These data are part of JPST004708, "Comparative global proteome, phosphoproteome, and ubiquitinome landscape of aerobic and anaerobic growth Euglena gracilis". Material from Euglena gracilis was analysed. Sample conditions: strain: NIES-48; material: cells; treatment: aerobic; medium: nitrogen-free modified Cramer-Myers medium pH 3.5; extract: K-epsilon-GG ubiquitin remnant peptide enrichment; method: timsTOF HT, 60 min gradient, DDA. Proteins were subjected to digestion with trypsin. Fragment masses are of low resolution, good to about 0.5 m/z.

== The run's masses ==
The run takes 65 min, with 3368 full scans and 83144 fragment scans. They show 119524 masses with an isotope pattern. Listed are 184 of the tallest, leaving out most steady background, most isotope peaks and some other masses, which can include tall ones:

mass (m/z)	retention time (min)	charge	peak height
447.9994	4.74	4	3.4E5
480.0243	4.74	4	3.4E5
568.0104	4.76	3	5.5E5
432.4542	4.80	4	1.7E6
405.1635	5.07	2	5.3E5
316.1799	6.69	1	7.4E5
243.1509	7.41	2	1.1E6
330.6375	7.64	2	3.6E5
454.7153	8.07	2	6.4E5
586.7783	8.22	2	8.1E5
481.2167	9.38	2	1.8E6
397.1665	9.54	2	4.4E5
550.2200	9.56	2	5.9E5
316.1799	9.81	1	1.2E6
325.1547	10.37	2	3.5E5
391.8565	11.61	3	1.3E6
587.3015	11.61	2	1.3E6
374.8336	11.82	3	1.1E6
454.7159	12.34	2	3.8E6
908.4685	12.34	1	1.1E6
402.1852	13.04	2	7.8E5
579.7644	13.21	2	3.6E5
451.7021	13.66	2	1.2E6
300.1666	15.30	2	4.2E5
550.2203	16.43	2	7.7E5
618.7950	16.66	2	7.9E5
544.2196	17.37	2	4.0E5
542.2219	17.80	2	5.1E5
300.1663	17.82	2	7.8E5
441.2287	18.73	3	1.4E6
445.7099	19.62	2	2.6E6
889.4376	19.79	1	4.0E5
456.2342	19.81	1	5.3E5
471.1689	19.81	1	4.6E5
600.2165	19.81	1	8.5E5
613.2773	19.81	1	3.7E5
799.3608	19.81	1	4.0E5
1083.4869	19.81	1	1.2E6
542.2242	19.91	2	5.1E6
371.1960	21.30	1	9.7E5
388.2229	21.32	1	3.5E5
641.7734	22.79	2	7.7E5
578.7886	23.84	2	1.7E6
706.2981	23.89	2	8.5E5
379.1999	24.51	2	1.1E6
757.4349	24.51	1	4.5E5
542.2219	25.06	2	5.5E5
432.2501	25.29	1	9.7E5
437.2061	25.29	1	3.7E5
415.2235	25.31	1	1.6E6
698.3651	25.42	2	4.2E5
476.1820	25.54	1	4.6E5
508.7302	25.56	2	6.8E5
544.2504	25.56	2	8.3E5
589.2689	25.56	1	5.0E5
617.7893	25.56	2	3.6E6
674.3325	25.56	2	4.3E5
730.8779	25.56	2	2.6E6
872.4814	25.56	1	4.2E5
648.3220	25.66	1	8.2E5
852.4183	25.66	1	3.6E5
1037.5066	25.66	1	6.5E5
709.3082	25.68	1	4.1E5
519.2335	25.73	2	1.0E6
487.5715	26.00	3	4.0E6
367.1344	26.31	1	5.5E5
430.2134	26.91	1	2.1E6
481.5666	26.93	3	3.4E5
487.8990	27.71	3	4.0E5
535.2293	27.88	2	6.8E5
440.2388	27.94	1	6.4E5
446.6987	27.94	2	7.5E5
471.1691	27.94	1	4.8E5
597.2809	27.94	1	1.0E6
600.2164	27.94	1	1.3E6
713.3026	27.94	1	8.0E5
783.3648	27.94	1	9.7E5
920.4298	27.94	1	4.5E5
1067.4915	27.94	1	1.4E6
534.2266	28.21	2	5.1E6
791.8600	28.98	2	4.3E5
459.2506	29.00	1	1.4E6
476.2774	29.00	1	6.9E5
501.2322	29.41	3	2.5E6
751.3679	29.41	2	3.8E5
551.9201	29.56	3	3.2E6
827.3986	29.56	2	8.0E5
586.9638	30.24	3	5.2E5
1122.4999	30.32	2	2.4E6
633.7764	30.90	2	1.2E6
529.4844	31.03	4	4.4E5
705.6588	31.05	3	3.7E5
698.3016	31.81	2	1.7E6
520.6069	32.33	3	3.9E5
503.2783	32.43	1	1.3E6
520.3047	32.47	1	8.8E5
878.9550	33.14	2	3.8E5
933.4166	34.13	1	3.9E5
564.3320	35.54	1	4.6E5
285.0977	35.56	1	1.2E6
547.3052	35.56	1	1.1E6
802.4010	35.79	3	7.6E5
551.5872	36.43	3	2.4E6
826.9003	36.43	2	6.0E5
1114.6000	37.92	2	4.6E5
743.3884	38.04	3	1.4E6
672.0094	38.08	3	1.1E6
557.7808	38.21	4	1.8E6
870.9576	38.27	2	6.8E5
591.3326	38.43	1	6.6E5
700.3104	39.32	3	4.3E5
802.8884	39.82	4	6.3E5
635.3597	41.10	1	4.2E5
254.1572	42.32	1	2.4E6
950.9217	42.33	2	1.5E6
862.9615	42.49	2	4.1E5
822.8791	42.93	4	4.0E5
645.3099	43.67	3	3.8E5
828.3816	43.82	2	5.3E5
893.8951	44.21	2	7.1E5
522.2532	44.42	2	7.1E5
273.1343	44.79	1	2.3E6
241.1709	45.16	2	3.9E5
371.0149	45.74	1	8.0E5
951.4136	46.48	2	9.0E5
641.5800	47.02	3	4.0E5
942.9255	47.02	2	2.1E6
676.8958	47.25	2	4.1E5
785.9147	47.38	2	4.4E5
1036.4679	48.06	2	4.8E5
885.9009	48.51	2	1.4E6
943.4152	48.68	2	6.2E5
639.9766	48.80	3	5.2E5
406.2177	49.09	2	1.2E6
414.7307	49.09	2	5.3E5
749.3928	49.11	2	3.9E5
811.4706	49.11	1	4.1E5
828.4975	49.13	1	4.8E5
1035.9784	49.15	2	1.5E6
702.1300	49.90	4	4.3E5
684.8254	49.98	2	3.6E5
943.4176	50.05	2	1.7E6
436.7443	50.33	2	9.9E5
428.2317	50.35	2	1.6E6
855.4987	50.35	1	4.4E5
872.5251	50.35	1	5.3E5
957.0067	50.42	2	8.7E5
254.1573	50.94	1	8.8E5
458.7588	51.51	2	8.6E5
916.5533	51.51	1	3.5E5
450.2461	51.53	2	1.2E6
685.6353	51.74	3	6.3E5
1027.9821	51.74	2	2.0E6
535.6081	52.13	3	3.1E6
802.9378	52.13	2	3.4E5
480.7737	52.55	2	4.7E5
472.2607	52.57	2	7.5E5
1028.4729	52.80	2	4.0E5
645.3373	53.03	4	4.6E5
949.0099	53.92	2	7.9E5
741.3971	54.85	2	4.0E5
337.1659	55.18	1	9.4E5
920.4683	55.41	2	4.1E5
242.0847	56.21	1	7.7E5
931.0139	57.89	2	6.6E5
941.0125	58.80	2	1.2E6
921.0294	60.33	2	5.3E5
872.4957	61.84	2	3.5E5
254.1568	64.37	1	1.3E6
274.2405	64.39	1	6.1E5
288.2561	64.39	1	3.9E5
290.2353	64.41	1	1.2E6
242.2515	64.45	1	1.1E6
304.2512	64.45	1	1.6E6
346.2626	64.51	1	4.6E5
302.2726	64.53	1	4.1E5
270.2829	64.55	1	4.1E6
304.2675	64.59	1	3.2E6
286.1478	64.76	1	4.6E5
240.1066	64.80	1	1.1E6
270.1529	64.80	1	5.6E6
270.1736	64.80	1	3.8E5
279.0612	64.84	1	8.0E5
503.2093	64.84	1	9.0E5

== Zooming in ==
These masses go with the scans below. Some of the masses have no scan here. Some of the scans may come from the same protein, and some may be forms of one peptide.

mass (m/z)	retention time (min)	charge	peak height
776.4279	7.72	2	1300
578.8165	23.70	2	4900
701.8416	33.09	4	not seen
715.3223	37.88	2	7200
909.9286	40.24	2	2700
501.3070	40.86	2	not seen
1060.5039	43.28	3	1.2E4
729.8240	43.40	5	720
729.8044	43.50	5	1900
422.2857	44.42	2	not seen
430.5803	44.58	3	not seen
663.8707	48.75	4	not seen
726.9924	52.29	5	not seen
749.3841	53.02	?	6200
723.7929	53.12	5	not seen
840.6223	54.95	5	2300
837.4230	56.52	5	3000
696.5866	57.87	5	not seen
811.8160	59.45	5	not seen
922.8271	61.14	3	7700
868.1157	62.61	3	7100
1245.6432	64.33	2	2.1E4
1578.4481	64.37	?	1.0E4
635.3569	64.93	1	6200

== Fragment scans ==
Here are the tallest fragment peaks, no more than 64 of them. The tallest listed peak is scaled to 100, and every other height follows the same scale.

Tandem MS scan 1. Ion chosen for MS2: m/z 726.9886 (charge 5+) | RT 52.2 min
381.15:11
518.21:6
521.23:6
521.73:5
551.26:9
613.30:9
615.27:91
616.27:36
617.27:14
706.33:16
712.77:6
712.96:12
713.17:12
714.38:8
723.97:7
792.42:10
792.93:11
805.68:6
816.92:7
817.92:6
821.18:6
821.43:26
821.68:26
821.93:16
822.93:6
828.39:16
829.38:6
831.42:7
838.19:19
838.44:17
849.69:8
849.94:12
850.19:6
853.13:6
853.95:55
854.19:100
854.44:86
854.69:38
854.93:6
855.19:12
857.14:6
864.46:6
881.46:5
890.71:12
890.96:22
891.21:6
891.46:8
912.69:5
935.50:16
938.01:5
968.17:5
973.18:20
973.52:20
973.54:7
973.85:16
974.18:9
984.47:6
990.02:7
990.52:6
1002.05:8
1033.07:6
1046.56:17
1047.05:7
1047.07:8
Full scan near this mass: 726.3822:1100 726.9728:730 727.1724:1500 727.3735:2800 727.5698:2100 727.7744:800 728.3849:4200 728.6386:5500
Interpreted peaks: y3 (381.15), y4 (518.21), y5 (615.27), y5 13C (616.27), y14++ (706.33), b23+++ (792.93), y7 (828.39), y7 13C (829.38), a9 or b28+++ (935.50), b29+++ (973.52), y9 (984.47), b19++ (990.02), b20++ (1046.56)
Candidates:
1. AFMDTGLARVTTGARIFAVLKGVVDGGVNVPHSM(+15.99)K (confidence 90%)
Source protein: 60S large subunit ribosomal protein uL18 (A0A7L5NT06, Euglena gracilis)

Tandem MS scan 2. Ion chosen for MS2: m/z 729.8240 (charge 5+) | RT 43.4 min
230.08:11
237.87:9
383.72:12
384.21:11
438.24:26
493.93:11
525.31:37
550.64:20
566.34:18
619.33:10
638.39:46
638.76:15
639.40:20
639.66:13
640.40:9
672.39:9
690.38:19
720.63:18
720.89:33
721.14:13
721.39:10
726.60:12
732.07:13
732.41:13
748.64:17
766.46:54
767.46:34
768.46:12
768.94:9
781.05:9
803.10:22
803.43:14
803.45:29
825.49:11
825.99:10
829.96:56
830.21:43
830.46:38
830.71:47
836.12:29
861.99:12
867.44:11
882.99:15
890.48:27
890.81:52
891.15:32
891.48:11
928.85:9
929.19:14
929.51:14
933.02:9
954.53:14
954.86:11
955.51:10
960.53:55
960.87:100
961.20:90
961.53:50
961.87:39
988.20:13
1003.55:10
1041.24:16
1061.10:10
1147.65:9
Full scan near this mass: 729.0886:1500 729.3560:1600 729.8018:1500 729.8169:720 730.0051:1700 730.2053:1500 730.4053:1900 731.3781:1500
Interpreted peaks: b7++ (383.72), b5 (525.31), y5 (619.33), b6 (638.39), y6 (732.41), b7 (766.46), b7 13C (767.46), y22+++ (803.45), y15++ (825.49), y24+++ (890.81), y26+++ (960.87), y28+++ (1041.24), y19++ (1061.10), y21++ (1147.65)
Candidates:
1. SLKPVLQPLYVNTAKEVDIGHGKRAVVIFSPLR (confidence 99%)
Source protein: 40S ribosomal protein S7 (A0A7L5NT10, Euglena gracilis)

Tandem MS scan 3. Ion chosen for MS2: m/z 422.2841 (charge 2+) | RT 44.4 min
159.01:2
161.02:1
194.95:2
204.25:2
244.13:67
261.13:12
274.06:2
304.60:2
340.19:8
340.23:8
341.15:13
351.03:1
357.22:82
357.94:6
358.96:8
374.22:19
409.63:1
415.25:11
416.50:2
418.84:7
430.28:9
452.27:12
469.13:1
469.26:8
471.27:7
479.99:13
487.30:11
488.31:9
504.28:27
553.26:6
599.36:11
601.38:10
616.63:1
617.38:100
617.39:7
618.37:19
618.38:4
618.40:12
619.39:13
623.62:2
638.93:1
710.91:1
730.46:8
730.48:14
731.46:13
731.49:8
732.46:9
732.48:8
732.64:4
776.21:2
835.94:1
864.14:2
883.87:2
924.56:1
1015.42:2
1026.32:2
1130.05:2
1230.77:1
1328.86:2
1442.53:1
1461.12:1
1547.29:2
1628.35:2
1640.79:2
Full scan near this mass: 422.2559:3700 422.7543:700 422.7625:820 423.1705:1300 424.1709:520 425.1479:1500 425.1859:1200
Interpreted peaks: y2 (244.13), b3 (340.19), y3 (357.22), b4-H2O (469.26), b4 (487.30), y4 (504.28), y5-H2O (599.36), y5 (617.38), y6 (730.48)
Candidates:
1. IILFLPK (confidence 99%)
Source protein: Small ribosomal subunit protein uS9c (rps9, P32060, Euglena gracilis)

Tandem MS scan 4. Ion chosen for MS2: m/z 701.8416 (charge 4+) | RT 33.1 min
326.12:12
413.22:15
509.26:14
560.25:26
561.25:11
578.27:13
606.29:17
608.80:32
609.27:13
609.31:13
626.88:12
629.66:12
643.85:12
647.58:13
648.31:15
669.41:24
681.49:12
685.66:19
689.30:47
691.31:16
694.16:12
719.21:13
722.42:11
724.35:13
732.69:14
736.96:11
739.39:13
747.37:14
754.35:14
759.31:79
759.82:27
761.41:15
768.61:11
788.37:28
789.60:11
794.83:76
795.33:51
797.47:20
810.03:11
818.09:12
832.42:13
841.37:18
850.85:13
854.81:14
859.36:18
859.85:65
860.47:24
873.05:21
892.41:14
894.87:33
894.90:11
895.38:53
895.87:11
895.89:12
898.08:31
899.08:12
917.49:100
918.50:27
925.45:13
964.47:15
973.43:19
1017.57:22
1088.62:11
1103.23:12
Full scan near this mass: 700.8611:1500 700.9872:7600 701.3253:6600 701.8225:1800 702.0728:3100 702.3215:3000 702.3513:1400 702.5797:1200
Interpreted peaks: y5 (560.25), y5 13C (561.25), b12++ (608.80), y6 (689.30), y13++ (759.31), b7 (761.41), y7 (788.37), y14++ (794.83), a8 (832.42), y15++ (859.85), b8 (860.47), y16++ (895.38), y25+++ (898.08), b9 (917.49), b9 13C (918.50), y8 (925.45), y18++ (973.43), y9 (1088.62)
Candidates:
1. LGLADKYVGVAEANGEEYHVEAQEGR (confidence 99%)
Source protein: 60S large subunit ribosomal protein uL18 (A0A7L5NT06, Euglena gracilis)

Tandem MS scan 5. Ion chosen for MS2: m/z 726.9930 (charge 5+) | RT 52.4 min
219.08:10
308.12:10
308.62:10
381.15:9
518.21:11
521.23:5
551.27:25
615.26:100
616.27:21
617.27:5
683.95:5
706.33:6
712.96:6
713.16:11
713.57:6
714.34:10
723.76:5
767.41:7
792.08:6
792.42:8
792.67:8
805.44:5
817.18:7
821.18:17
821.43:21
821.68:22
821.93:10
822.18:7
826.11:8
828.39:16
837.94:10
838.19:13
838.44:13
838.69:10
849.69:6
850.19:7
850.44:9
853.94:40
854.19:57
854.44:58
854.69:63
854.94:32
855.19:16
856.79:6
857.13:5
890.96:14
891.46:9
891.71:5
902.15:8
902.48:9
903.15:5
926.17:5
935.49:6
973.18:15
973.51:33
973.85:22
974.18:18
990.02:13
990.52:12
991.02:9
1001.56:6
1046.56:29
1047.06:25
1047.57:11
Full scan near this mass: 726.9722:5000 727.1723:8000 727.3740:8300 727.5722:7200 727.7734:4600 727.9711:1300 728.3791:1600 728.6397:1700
The same precursor as scan 1 and at about the same time. Shared peaks include that scan's b19++, b20++, b29+++, y3, y4, y5, y7 and y14++.
Interpreted peaks: b2 (219.08), y5++ (308.12), y3 (381.15), y4 (518.21), y10++ (521.23), y5 (615.26), y5 13C (616.27), y14++ (706.33), y7 (828.39), b27+++ (902.48), b29+++ (973.51), b19++ (990.02), b20++ (1046.56)
Candidates:
1. AFMDTGLARVTTGARIFAVLKGVVDGGVNVPHSM(+15.99)K (confidence 90%)
Source protein: 60S large subunit ribosomal protein uL18 (A0A7L5NT06, Euglena gracilis)

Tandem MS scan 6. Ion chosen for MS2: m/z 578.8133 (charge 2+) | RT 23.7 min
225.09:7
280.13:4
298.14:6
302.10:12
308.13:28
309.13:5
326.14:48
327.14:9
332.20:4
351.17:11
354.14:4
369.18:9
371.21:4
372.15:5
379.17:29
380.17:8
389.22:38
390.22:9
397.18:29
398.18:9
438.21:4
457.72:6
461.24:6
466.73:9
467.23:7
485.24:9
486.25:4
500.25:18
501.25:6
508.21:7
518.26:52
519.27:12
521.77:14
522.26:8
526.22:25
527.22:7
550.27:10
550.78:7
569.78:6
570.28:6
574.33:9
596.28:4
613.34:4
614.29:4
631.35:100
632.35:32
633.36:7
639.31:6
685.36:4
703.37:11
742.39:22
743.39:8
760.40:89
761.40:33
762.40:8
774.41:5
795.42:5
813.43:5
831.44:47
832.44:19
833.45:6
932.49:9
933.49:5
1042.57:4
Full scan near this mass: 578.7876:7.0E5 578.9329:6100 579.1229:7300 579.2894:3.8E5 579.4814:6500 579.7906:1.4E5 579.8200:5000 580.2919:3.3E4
Interpreted peaks: b2 (225.09), a3 (298.14), b3-H2O (308.13), b3 (326.14), a4 (369.18), y2-H2O (371.21), y2-NH3 (372.15), b4-H2O (379.17), y2 (389.22), y2 13C (390.22), b4 (397.18), b4 13C (398.18), y7++ (466.73), y3-H2O (500.25), b5-H2O (508.21), y3 (518.26), y3 13C (519.27), b5 (526.22), b5 13C (527.22), p-H2O++ (569.78), y4-H2O (613.34), y4-NH3 (614.29), y4 (631.35), y4 13C (632.35), b6 (639.31), y5-H2O (742.39), y5 (760.40), y5 13C (761.40), y6-H2O (813.43), y6 (831.44), y6 13C (832.44), y7 (932.49), y7 13C (933.49)
Candidates:
1. (-17.03)-QLTAELEK(+114.04)K (confidence 95%)
Source protein: 40S ribosomal protein S7 (A0A7L5NT10, Euglena gracilis)

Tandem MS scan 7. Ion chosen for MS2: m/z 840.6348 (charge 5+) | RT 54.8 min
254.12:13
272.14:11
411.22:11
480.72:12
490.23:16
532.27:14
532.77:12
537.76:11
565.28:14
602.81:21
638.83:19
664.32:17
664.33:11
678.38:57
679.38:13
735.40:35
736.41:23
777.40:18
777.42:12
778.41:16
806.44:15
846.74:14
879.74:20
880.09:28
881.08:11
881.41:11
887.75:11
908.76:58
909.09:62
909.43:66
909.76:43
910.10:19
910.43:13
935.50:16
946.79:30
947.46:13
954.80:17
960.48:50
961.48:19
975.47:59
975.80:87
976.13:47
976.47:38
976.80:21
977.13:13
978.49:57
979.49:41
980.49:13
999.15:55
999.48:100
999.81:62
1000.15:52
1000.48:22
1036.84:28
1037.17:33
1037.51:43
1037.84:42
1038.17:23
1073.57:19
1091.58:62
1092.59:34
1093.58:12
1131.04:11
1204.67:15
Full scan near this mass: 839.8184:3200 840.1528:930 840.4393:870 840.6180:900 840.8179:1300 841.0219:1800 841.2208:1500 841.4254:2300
Interpreted peaks: y3 (411.22), b11++ (602.81), b5 (664.32), y6 (678.38), y6 13C (679.38), y7 (735.40), b6 (777.40), y8 (806.44), y22+++ (880.09), y23+++ (909.09), y9 (935.50), y24+++ (946.79), b9-H2O (960.48), b9-H2O 13C (961.48), y25+++ (975.80), b9 (978.49), b9 13C (979.49), y26+++ (999.48), y27+++ (1037.17), b10-H2O (1073.57), b10 (1091.58), b10 13C (1092.59), y19++ (1131.04), b11 (1204.67)
Candidates:
1. KYSVWIGGSILASLSTFQSM(+15.99)WIKKEEYDEAGPGIVHR (confidence 90%)
Source protein: Actin (O65204, Euglena gracilis)

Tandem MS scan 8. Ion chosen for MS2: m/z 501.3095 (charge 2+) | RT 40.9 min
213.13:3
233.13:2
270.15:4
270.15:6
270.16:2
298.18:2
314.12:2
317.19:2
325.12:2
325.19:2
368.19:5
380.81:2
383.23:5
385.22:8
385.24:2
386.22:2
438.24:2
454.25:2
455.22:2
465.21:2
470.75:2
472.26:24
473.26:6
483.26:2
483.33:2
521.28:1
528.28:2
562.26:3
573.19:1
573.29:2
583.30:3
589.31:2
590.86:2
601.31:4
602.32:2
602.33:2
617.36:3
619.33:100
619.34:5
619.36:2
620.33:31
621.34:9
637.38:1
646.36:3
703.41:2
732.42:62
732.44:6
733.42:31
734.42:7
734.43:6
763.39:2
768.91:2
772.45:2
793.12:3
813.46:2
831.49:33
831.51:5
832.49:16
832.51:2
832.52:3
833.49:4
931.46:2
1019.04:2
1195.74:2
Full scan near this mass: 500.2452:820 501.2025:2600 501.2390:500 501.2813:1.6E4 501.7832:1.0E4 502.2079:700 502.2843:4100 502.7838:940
Interpreted peaks: y3-NH3 (368.19), b4 (383.23), y3 (385.22), y4 (472.26), y4 13C (473.26), y5-H2O (601.31), b6 (617.36), y5 (619.33), y6 (732.42), y7 (831.49)
Candidates:
1. AVVIFSPLR (confidence 90%)
Source protein: 40S ribosomal protein S7 (A0A7L5NT10, Euglena gracilis)

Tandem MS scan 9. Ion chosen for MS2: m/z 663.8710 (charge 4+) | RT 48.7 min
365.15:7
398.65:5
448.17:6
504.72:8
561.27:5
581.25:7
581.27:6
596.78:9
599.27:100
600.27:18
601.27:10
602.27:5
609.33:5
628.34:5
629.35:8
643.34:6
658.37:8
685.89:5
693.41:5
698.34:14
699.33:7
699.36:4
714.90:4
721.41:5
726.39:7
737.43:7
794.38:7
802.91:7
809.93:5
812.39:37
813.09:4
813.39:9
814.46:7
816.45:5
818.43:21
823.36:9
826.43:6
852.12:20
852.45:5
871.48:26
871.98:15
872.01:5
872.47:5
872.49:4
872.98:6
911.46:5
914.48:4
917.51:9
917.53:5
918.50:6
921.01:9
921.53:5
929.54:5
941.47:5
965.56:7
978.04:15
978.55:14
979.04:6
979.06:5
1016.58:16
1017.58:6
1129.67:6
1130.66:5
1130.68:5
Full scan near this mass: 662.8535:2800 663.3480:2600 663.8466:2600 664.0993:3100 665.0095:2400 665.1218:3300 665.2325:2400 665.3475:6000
Interpreted peaks: y3 (365.15), y5-H2O (581.25), y5 (599.27), y5 13C (600.27), b12++ (629.35), b13++ (658.37), y6 (698.34), y7-H2O (794.38), y7 (812.39), a8 or y24+++ (818.43), y25+++ (852.12), b18++ (871.48), y8 (911.46), b9 (917.51), b19++ (921.01), b20++ (978.55), b10 (1016.58), b10 13C (1017.58), b11 (1129.67), b11 13C (1130.66)
Candidates:
1. VTTGARIFAVLKGVVDGGVNVPHSMK (confidence 99%)
Source protein: 60S large subunit ribosomal protein uL18 (A0A7L5NT06, Euglena gracilis)

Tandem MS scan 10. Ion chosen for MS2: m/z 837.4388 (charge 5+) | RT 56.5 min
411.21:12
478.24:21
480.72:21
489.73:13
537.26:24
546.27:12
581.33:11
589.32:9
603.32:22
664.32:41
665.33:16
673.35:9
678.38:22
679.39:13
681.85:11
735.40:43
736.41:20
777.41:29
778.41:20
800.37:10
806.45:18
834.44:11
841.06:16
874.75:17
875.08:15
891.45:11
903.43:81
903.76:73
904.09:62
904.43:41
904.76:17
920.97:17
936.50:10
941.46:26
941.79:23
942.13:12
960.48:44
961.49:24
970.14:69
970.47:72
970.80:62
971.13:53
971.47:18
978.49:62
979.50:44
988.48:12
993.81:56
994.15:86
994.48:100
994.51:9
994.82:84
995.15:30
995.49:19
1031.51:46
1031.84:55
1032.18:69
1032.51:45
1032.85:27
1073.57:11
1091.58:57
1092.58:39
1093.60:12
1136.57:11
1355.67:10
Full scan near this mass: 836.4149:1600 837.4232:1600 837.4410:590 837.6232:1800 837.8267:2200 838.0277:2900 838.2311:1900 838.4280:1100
Against scan 7, the neutral mass is about 15.98 Da lighter. Recurring here: scan 7's b5, b6, b9, b10, y3, y6, y7 and y8. Moved by the same mass, divided by the ion's charge: scan 7's y22+++ to 874.75, y23+++ to 903.43, y24+++ to 941.46, y26+++ to 994.15, y27+++ to 1031.84.
Interpreted peaks: y3 (411.21), b4 (478.24), b9++ (489.73), b10++ (546.27), y5 (581.33), b11++ (603.32), b5 (664.32), b5 13C (665.33), y6 (678.38), b13++ (681.85), y7 (735.40), y7 13C (736.41), b6 (777.41), y14++ (800.37), y8 (806.45), b7 (834.44), y21+++ (841.06), y22+++ (874.75), b8 (891.45), y23+++ (903.43), y16++ (920.97), y24+++ (941.46), b9-H2O (960.48), b18++ (970.14), b9 (978.49), b9 13C (979.50), y26+++ (994.15), y27+++ (1031.84), b10-H2O (1073.57), b10 (1091.58), b10 13C (1092.58)
Candidates:
1. KYSVWIGGSILASLSTFQSMWIKKEEYDEAGPGIVHR (confidence 99%)
Source protein: Actin (O65204, Euglena gracilis)

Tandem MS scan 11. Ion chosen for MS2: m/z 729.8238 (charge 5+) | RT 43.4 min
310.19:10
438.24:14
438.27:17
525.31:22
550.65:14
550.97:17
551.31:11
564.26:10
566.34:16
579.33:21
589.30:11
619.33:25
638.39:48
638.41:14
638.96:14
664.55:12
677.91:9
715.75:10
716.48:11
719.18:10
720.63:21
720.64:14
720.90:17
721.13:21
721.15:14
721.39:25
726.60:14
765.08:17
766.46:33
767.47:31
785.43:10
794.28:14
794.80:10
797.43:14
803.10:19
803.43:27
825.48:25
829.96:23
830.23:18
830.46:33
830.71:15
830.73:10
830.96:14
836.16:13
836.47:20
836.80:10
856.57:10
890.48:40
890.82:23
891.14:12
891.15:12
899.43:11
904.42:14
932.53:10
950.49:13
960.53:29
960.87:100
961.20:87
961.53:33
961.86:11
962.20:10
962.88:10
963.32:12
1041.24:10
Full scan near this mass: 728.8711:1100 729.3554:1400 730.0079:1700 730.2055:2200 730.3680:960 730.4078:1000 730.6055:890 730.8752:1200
Same precursor as scan 2 and at about the same time. The peaks in common include that scan's b5, b6, b7, y5, y24+++ and y26+++.
Interpreted peaks: b5 (525.31), y5 (619.33), b6 (638.39), b7 (766.46), b23+++ (830.46), y24+++ (890.48), y26+++ (960.87)
Candidates:
1. SLKPVLQPLYVNTAKEVDIGHGKRAVVIFSPLR (confidence 90%)
Source protein: 40S ribosomal protein S7 (A0A7L5NT10, Euglena gracilis)

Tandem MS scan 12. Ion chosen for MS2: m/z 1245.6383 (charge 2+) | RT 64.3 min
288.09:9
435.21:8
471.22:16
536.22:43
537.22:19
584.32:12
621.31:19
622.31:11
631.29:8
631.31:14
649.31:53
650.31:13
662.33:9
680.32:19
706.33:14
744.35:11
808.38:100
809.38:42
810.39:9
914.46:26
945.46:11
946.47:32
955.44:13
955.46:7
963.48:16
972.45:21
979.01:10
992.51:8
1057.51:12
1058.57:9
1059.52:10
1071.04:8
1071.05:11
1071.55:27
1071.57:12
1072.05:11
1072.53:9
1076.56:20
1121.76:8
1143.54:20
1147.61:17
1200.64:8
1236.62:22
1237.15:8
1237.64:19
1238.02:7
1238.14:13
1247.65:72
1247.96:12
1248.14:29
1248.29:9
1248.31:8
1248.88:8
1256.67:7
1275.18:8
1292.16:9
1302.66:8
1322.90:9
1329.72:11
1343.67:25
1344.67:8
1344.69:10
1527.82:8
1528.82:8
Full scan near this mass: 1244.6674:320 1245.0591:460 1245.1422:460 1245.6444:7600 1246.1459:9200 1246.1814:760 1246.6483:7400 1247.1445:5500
Interpreted peaks: b4 (536.22), b4 13C (537.22), a5 (621.31), b5-H2O (631.31), b5 (649.31), b5 13C (650.31), y5-H2O (662.33), y5 (680.32), b6 (706.33), y6 (808.38), y6 13C (809.38), b9-H2O (945.46), y7 (955.44), b9 (963.48), y19++ (1071.05), b10 (1076.56), y9 (1143.54), b11 (1147.61), p-H2O++ (1236.62), y10 (1256.67), b13-H2O (1329.72), y11 (1343.67), y11 13C (1344.67), y13 (1527.82), y13 13C (1528.82)
Candidates:
1. YSVWIGGSILASLSTFQSM(+15.99)WIK (confidence 99%)
Source protein: Actin (O65204, Euglena gracilis)

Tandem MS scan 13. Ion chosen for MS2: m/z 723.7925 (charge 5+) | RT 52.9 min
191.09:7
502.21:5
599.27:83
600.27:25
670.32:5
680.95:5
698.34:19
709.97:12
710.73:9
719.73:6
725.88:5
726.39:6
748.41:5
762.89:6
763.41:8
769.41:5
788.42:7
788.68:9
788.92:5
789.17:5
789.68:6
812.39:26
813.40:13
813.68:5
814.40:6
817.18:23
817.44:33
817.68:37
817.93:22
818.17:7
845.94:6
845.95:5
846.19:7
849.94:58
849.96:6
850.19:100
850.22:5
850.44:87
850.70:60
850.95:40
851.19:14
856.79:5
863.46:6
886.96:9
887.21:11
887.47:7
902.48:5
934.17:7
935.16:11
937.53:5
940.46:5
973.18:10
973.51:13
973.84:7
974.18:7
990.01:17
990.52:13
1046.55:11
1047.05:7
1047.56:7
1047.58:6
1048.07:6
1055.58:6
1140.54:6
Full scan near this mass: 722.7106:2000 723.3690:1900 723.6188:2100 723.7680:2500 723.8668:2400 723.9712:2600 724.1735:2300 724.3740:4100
Compared with scan 1, the neutral mass is about 15.98 Da lighter. Recurring here: that scan's b19++, b20++ and b29+++. Shifted by that mass: that scan's y4 to 502.21, y5 to 599.27, y7 to 812.39.
Interpreted peaks: a2 (191.09), y4 (502.21), y5 (599.27), y5 13C (600.27), y6 (698.34), y7 (812.39), y7 13C (813.40), b28+++ (935.16), b18++ (940.46), b29+++ (973.51), b19++ (990.01), b20++ (1046.55), y11 (1140.54)
Candidates:
1. AFMDTGLARVTTGARIFAVLKGVVDGGVNVPHSMK (confidence 90%)
Source protein: 60S large subunit ribosomal protein uL18 (A0A7L5NT06, Euglena gracilis)

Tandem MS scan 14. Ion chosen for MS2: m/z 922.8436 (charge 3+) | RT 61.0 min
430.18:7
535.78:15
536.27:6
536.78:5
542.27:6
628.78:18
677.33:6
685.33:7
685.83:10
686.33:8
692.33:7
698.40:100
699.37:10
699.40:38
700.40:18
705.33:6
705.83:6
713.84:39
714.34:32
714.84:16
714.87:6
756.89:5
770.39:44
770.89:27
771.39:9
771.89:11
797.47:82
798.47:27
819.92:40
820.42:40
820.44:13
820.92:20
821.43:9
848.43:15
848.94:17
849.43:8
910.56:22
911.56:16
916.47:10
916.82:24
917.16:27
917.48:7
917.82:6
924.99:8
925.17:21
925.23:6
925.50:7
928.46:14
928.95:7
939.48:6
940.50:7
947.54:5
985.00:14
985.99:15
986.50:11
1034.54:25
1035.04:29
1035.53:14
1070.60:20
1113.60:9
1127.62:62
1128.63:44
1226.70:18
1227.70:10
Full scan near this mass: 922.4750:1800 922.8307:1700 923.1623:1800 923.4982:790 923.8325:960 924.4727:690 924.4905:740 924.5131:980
Interpreted peaks: y9++ (535.78), b11++ (628.78), y6 (698.40), y6 13C (699.37), b13++ (713.84), b14++ (770.39), y7 (797.47), y7 13C (798.47), b15++ (819.92), b16++ (848.94), y8 (910.56), y8 13C (911.56), p-H2O+++ (916.82), b17++ (928.46), y17-H2O++ (940.50), b18++ (985.00), b19++ (1035.04), y9 (1070.60), y20++ (1113.60), y10 (1127.62), y10 13C (1128.63), y11 (1226.70), y11 13C (1227.70)
Candidates:
1. QGEIINGRWAMLGIVGC(+57.02)IVPELLAR picked at isotope +1 (confidence 90%)
Source protein: Chloroplast light-harvesting complex II protein Lhcbm3 (A4QPH9, Euglena gracilis)

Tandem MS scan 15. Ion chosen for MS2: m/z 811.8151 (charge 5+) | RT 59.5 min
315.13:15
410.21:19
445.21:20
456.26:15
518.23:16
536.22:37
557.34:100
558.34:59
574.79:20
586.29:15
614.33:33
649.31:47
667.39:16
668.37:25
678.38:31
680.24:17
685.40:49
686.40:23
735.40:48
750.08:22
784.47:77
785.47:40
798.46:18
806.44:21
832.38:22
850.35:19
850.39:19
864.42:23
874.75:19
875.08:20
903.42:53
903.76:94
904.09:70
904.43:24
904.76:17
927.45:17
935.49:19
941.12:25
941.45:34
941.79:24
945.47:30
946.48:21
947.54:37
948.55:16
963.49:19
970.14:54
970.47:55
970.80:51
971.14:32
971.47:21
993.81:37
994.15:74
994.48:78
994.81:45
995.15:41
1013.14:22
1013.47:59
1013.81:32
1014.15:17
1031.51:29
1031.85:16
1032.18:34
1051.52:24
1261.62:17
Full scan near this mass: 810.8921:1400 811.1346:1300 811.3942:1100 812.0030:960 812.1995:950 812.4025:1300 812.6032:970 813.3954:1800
Relative to scan 10, this peptide measures about 128.12 Da lighter. Recurring here: that scan's y6, y7, y8, y22+++, y23+++, y24+++, y26+++ and y27+++. Moved by the same mass: that scan's b5 to 536.22 (b4 here), b6 to 649.31 (b5 here), b9 to 850.35 (b8 here), b10 to 963.49 (b9 here).
Interpreted peaks: b4-H2O (518.23), b4 (536.22), b5 (649.31), y6 (678.38), y7 (735.40), y8 (806.44), b8-H2O (832.38), b8 (850.35), y15++ (864.42), y22+++ (874.75), y23+++ (903.76), y9 (935.49), y24+++ (941.45), b9-H2O (945.47), b9-H2O 13C (946.48), b9 (963.49), y25+++ (970.47), y26+++ (994.15), y27+++ (1031.85)
Candidates:
1. YSVWIGGSILASLSTFQSMWIKKEEYDEAGPGIVHR (confidence 99%)
Source protein: Actin (O65204, Euglena gracilis)

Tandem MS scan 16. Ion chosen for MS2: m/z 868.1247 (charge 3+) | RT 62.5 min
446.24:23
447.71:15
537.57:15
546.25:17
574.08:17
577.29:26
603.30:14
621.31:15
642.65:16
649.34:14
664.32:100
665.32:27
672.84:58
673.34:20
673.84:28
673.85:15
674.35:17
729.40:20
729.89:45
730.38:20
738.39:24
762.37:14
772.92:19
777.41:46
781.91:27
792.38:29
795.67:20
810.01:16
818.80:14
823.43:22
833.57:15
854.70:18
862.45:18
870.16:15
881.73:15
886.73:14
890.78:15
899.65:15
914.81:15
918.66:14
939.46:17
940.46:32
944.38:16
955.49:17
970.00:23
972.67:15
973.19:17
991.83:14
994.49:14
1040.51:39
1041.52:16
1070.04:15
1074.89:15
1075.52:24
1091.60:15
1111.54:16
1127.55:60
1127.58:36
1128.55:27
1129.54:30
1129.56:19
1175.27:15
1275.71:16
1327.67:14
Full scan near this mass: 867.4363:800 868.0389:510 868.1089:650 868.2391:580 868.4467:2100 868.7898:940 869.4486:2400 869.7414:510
Relative to scan 10, the neutral mass is about 1580.81 Da lighter. Recurring here: scan 10's b6, b10, b10++ and b11++.
Interpreted peaks: y3 (446.24), b10++ (546.25), y4 (577.29), b11++ (603.30), y5 or b5 (664.32), b13-H2O++ (672.84), b14-H2O++ (729.40), b14++ (738.39), b15-H2O++ (772.92), b6 (777.41), b15++ (781.91), y6 (792.38), p-H2O+++ (862.45), y7 (939.46), y18++ or b18++ (970.00), y8 (1040.51), y8 13C (1041.52), b20-H2O++ (1070.04), b10 (1091.60), y9 (1127.55), b12 (1275.71), y11 (1327.67)
Candidates:
1. KYSVWIGGSILASLSTFQSMWIK (confidence 99%)
Source protein: Actin (O65204, Euglena gracilis)

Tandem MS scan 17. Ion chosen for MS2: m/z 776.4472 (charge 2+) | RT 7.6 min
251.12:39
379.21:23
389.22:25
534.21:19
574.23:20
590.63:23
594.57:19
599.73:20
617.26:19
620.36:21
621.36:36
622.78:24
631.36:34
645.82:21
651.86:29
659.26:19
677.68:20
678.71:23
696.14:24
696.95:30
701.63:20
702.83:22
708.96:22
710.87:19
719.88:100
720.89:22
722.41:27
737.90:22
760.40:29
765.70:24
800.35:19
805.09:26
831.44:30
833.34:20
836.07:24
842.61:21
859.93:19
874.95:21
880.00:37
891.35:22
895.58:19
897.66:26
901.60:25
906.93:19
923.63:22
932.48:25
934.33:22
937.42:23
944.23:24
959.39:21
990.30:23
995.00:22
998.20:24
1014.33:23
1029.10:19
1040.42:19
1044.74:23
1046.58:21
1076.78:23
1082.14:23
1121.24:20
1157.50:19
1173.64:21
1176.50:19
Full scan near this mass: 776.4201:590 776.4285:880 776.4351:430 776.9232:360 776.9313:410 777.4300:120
Relative to scan 6, this peptide measures about 395.27 Da heavier. Recurring here: scan 6's y2, y4, y5, y6 and y7. Moved by the same mass: that scan's b2 to 620.36 (b5 here).
Interpreted peaks: b2 (251.12), b3 (379.21), y2 (389.22), b5 (620.36), y4 (631.36), y11++ (719.88), y5 (760.40), y6 (831.44), y7 (932.48), y9 (1173.64)
Candidates:
1. IHKQLTAELEK(+114.04)K (confidence 70%)
2. IHKQLTAELEKK(+114.04) (confidence 25%)
Source protein: 40S ribosomal protein S7 (A0A7L5NT10, Euglena gracilis)

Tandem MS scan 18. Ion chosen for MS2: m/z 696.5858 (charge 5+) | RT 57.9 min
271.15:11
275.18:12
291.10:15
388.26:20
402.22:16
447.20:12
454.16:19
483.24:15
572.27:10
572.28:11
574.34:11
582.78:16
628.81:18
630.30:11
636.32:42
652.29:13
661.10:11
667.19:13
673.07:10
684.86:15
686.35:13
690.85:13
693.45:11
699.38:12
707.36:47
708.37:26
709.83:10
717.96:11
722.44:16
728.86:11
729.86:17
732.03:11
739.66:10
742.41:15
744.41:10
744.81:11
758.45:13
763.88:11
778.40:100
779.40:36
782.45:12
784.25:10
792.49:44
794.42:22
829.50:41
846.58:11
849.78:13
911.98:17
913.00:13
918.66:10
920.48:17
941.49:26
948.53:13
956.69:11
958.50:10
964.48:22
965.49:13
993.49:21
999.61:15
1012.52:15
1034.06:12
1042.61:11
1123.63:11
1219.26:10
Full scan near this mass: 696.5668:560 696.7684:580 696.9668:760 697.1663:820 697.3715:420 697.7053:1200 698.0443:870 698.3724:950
Interpreted peaks: y2 (275.18), y3 (388.26), y4 (574.34), y11++ (684.86), b12++ (707.36), y13++ or b13++ (763.88), y6 (792.49), b19++ or a9 (1012.52), y19++ (1034.06)
Candidates:
1. VVAPPERKYSVWIGGSILASLSTFQSMWIKK (confidence 90%)
Source protein: Actin (O65204, Euglena gracilis)

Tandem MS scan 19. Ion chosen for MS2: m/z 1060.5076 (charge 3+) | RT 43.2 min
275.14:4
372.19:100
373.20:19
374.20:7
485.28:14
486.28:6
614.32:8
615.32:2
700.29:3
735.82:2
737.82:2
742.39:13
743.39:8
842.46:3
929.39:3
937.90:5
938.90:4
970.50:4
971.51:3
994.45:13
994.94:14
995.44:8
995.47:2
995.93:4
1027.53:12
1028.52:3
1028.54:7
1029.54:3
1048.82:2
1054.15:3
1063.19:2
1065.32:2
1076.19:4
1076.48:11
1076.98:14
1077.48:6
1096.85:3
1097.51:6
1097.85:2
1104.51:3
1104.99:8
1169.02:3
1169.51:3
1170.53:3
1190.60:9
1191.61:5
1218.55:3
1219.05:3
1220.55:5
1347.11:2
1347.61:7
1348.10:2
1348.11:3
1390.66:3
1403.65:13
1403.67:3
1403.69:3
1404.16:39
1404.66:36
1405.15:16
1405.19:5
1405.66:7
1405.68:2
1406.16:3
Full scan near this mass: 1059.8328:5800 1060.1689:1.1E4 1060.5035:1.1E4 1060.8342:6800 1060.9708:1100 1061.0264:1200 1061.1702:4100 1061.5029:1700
Interpreted peaks: b18++ (994.94), y20++ (1104.51), y10 (1190.60), y10 13C (1191.61), y24++ (1347.11)
Candidates:
1. C(+57.02)PEVLM(+15.99)KPSMIGLEAC(+57.02)GVHETTFNSINK picked at isotope +1 (confidence 35%)
2. C(+57.02)PEVLM(+15.99)KPSMIGLEAC(+57.02)GVHETTFN(+0.98)SINK (confidence 5%)
Source protein: Actin (O65204, Euglena gracilis), if the peptide is right

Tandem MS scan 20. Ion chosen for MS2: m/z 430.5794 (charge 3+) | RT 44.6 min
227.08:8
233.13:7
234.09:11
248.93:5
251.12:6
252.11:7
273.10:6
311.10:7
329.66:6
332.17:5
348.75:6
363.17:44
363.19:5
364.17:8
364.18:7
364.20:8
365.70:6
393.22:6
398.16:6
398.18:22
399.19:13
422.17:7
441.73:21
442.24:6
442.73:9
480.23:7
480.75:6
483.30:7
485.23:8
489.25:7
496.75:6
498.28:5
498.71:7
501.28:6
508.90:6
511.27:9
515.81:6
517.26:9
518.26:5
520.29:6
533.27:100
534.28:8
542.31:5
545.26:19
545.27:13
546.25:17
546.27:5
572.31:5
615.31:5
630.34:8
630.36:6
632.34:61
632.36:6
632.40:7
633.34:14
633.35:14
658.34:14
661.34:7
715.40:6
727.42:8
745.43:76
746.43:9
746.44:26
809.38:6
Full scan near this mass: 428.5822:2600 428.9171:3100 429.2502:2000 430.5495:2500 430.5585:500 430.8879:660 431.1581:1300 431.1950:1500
Interpreted peaks: -
Candidates: none found

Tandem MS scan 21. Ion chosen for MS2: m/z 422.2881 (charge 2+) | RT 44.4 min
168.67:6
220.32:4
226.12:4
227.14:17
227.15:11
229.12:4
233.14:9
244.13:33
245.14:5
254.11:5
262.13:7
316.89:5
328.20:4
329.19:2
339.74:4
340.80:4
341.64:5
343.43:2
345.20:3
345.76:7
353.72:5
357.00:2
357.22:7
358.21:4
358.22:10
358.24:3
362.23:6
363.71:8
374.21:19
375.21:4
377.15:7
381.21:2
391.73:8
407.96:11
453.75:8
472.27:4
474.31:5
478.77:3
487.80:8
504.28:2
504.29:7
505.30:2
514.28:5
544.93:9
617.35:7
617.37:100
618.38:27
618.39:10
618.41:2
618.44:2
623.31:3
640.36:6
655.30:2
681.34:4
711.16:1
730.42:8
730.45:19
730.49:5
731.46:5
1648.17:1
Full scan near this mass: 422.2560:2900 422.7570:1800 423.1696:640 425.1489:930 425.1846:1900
Same precursor as scan 3 and at about the same time. Recurring here: scan 3's y2, y3, y4, y5 and y6.
Interpreted peaks: y2-H2O (226.12), b2 (227.14), y2 (244.13), y3 (357.22), y4 (504.29), y4 13C (505.30), y5 (617.37), y5 13C (618.38), y6 (730.45)
Candidates:
1. IILFLPK (confidence 99%)
Source protein: Small ribosomal subunit protein uS9c (rps9, P32060, Euglena gracilis)

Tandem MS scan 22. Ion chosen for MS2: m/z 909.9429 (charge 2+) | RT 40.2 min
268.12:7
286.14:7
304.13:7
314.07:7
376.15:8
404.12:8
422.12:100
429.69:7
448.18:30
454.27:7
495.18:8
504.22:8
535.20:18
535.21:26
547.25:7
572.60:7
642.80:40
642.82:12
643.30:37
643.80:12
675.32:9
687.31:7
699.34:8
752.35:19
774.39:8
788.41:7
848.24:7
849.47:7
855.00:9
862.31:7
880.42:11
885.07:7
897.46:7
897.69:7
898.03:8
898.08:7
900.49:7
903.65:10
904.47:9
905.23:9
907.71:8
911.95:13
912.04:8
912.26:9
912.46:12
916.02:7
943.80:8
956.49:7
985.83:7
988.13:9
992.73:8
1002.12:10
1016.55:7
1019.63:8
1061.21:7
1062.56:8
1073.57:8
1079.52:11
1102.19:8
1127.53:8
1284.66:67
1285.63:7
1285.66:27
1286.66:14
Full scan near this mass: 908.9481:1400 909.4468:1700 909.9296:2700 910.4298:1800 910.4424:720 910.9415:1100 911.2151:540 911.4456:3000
Interpreted peaks: y2-H2O (286.14), y2 (304.13), b3-H2O (404.12), b3 (422.12), y4 (448.18), b4 (535.21), y5 (547.25), y12++ (642.80), y6 (675.32), y13++ (699.34), y7 (788.41), b8-H2O (900.49), b10-NH3 (1127.53), y12 (1284.66), y12 13C (1285.63)
Candidates:
1. EYELPDGNIIQVGSER (confidence 90%)
Source protein: Actin (O65204, Euglena gracilis)

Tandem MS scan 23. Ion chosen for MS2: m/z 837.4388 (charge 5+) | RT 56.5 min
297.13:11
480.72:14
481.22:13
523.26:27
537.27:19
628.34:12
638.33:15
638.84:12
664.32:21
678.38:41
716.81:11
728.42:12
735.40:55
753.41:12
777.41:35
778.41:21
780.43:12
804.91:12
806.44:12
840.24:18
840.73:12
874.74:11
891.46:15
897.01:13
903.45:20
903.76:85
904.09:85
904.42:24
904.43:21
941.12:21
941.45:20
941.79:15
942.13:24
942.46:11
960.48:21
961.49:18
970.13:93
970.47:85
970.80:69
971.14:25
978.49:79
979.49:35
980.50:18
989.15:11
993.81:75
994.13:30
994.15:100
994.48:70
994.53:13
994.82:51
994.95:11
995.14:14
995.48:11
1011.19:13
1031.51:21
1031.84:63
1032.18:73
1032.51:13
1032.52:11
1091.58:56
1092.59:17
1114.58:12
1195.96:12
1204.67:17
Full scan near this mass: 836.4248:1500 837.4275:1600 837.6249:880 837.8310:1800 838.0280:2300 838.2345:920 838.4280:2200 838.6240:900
The same precursor as scan 10 and at about the same time. Recurring here: that scan's b18++, y6, y7, y8, y22+++, y23+++, y26+++ and y27+++.
Interpreted peaks: b12++ (638.33), b5 (664.32), y6 (678.38), y7 (735.40), b6 (777.41), b6 13C (778.41), y8 (806.44), y22+++ (874.74), b8 (891.46), y23+++ (903.76), b9-H2O (960.48), b18++ (970.13), b9 (978.49), b9 13C (979.49), y26+++ (994.15), y27+++ (1031.84), b10 (1091.58), b10 13C (1092.59), b11 (1204.67)
Candidates:
1. KYSVWIGGSILASLSTFQSMWIKKEEYDEAGPGIVHR (confidence 90%)
Source protein: Actin (O65204, Euglena gracilis)

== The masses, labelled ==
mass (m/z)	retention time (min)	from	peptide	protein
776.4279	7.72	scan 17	IHKQLTAELEK(+114.04)K (site uncertain)	40S ribosomal protein S7 (A0A7L5NT10)
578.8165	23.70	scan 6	(-17.03)-QLTAELEK(+114.04)K	40S ribosomal protein S7 (A0A7L5NT10)
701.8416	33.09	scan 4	LGLADKYVGVAEANGEEYHVEAQEGR	60S large subunit ribosomal protein uL18 (A0A7L5NT06)
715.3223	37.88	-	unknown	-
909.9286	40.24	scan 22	EYELPDGNIIQVGSER	Actin (O65204)
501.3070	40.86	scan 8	AVVIFSPLR	40S ribosomal protein S7 (A0A7L5NT10)
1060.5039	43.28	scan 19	C(+57.02)PEVLM(+15.99)KPSMIGLEAC(+57.02)GVHETTFNSINK picked at isotope +1 (only a guess)	Actin (O65204), if the peptide is right
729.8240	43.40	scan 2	SLKPVLQPLYVNTAKEVDIGHGKRAVVIFSPLR	40S ribosomal protein S7 (A0A7L5NT10)
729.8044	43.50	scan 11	SLKPVLQPLYVNTAKEVDIGHGKRAVVIFSPLR	40S ribosomal protein S7 (A0A7L5NT10)
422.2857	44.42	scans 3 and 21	IILFLPK	rps9
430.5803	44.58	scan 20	unknown	-
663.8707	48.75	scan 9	VTTGARIFAVLKGVVDGGVNVPHSMK	60S large subunit ribosomal protein uL18 (A0A7L5NT06)
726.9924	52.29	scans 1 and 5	AFMDTGLARVTTGARIFAVLKGVVDGGVNVPHSM(+15.99)K	60S large subunit ribosomal protein uL18 (A0A7L5NT06)
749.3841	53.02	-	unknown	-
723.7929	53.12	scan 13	AFMDTGLARVTTGARIFAVLKGVVDGGVNVPHSMK	60S large subunit ribosomal protein uL18 (A0A7L5NT06)
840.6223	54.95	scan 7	KYSVWIGGSILASLSTFQSM(+15.99)WIKKEEYDEAGPGIVHR	Actin (O65204)
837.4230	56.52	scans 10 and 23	KYSVWIGGSILASLSTFQSMWIKKEEYDEAGPGIVHR	Actin (O65204)
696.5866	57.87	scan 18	VVAPPERKYSVWIGGSILASLSTFQSMWIKK	Actin (O65204)
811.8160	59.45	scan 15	YSVWIGGSILASLSTFQSMWIKKEEYDEAGPGIVHR	Actin (O65204)
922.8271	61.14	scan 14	QGEIINGRWAMLGIVGC(+57.02)IVPELLAR picked at isotope +1	Chloroplast light-harvesting complex II protein Lhcbm3 (A4QPH9)
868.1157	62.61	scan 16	KYSVWIGGSILASLSTFQSMWIK	Actin (O65204)
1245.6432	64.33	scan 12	YSVWIGGSILASLSTFQSM(+15.99)WIK	Actin (O65204)
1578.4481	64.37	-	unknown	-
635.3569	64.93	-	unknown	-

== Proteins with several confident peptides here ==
- Scans 1, 4, 5, 9 and 13: 3 peptides of 60S large subunit ribosomal protein uL18 (A0A7L5NT06, Euglena gracilis). These scans cover residues 112-137 and 142-176 of its 260 residues.
- Scans 2, 6, 8, 11 and 17: 4 peptides of 40S ribosomal protein S7 (A0A7L5NT10, Euglena gracilis). These scans cover residues 41-73 and 81-92 of its 200 residues.
- Scans 7, 10, 12, 15, 16, 18, 22 and 23: 6 peptides of Actin (O65204, Euglena gracilis). These scans cover residues 241-256 and 331-374 of its 377 residues. Scan 19 may belong here too.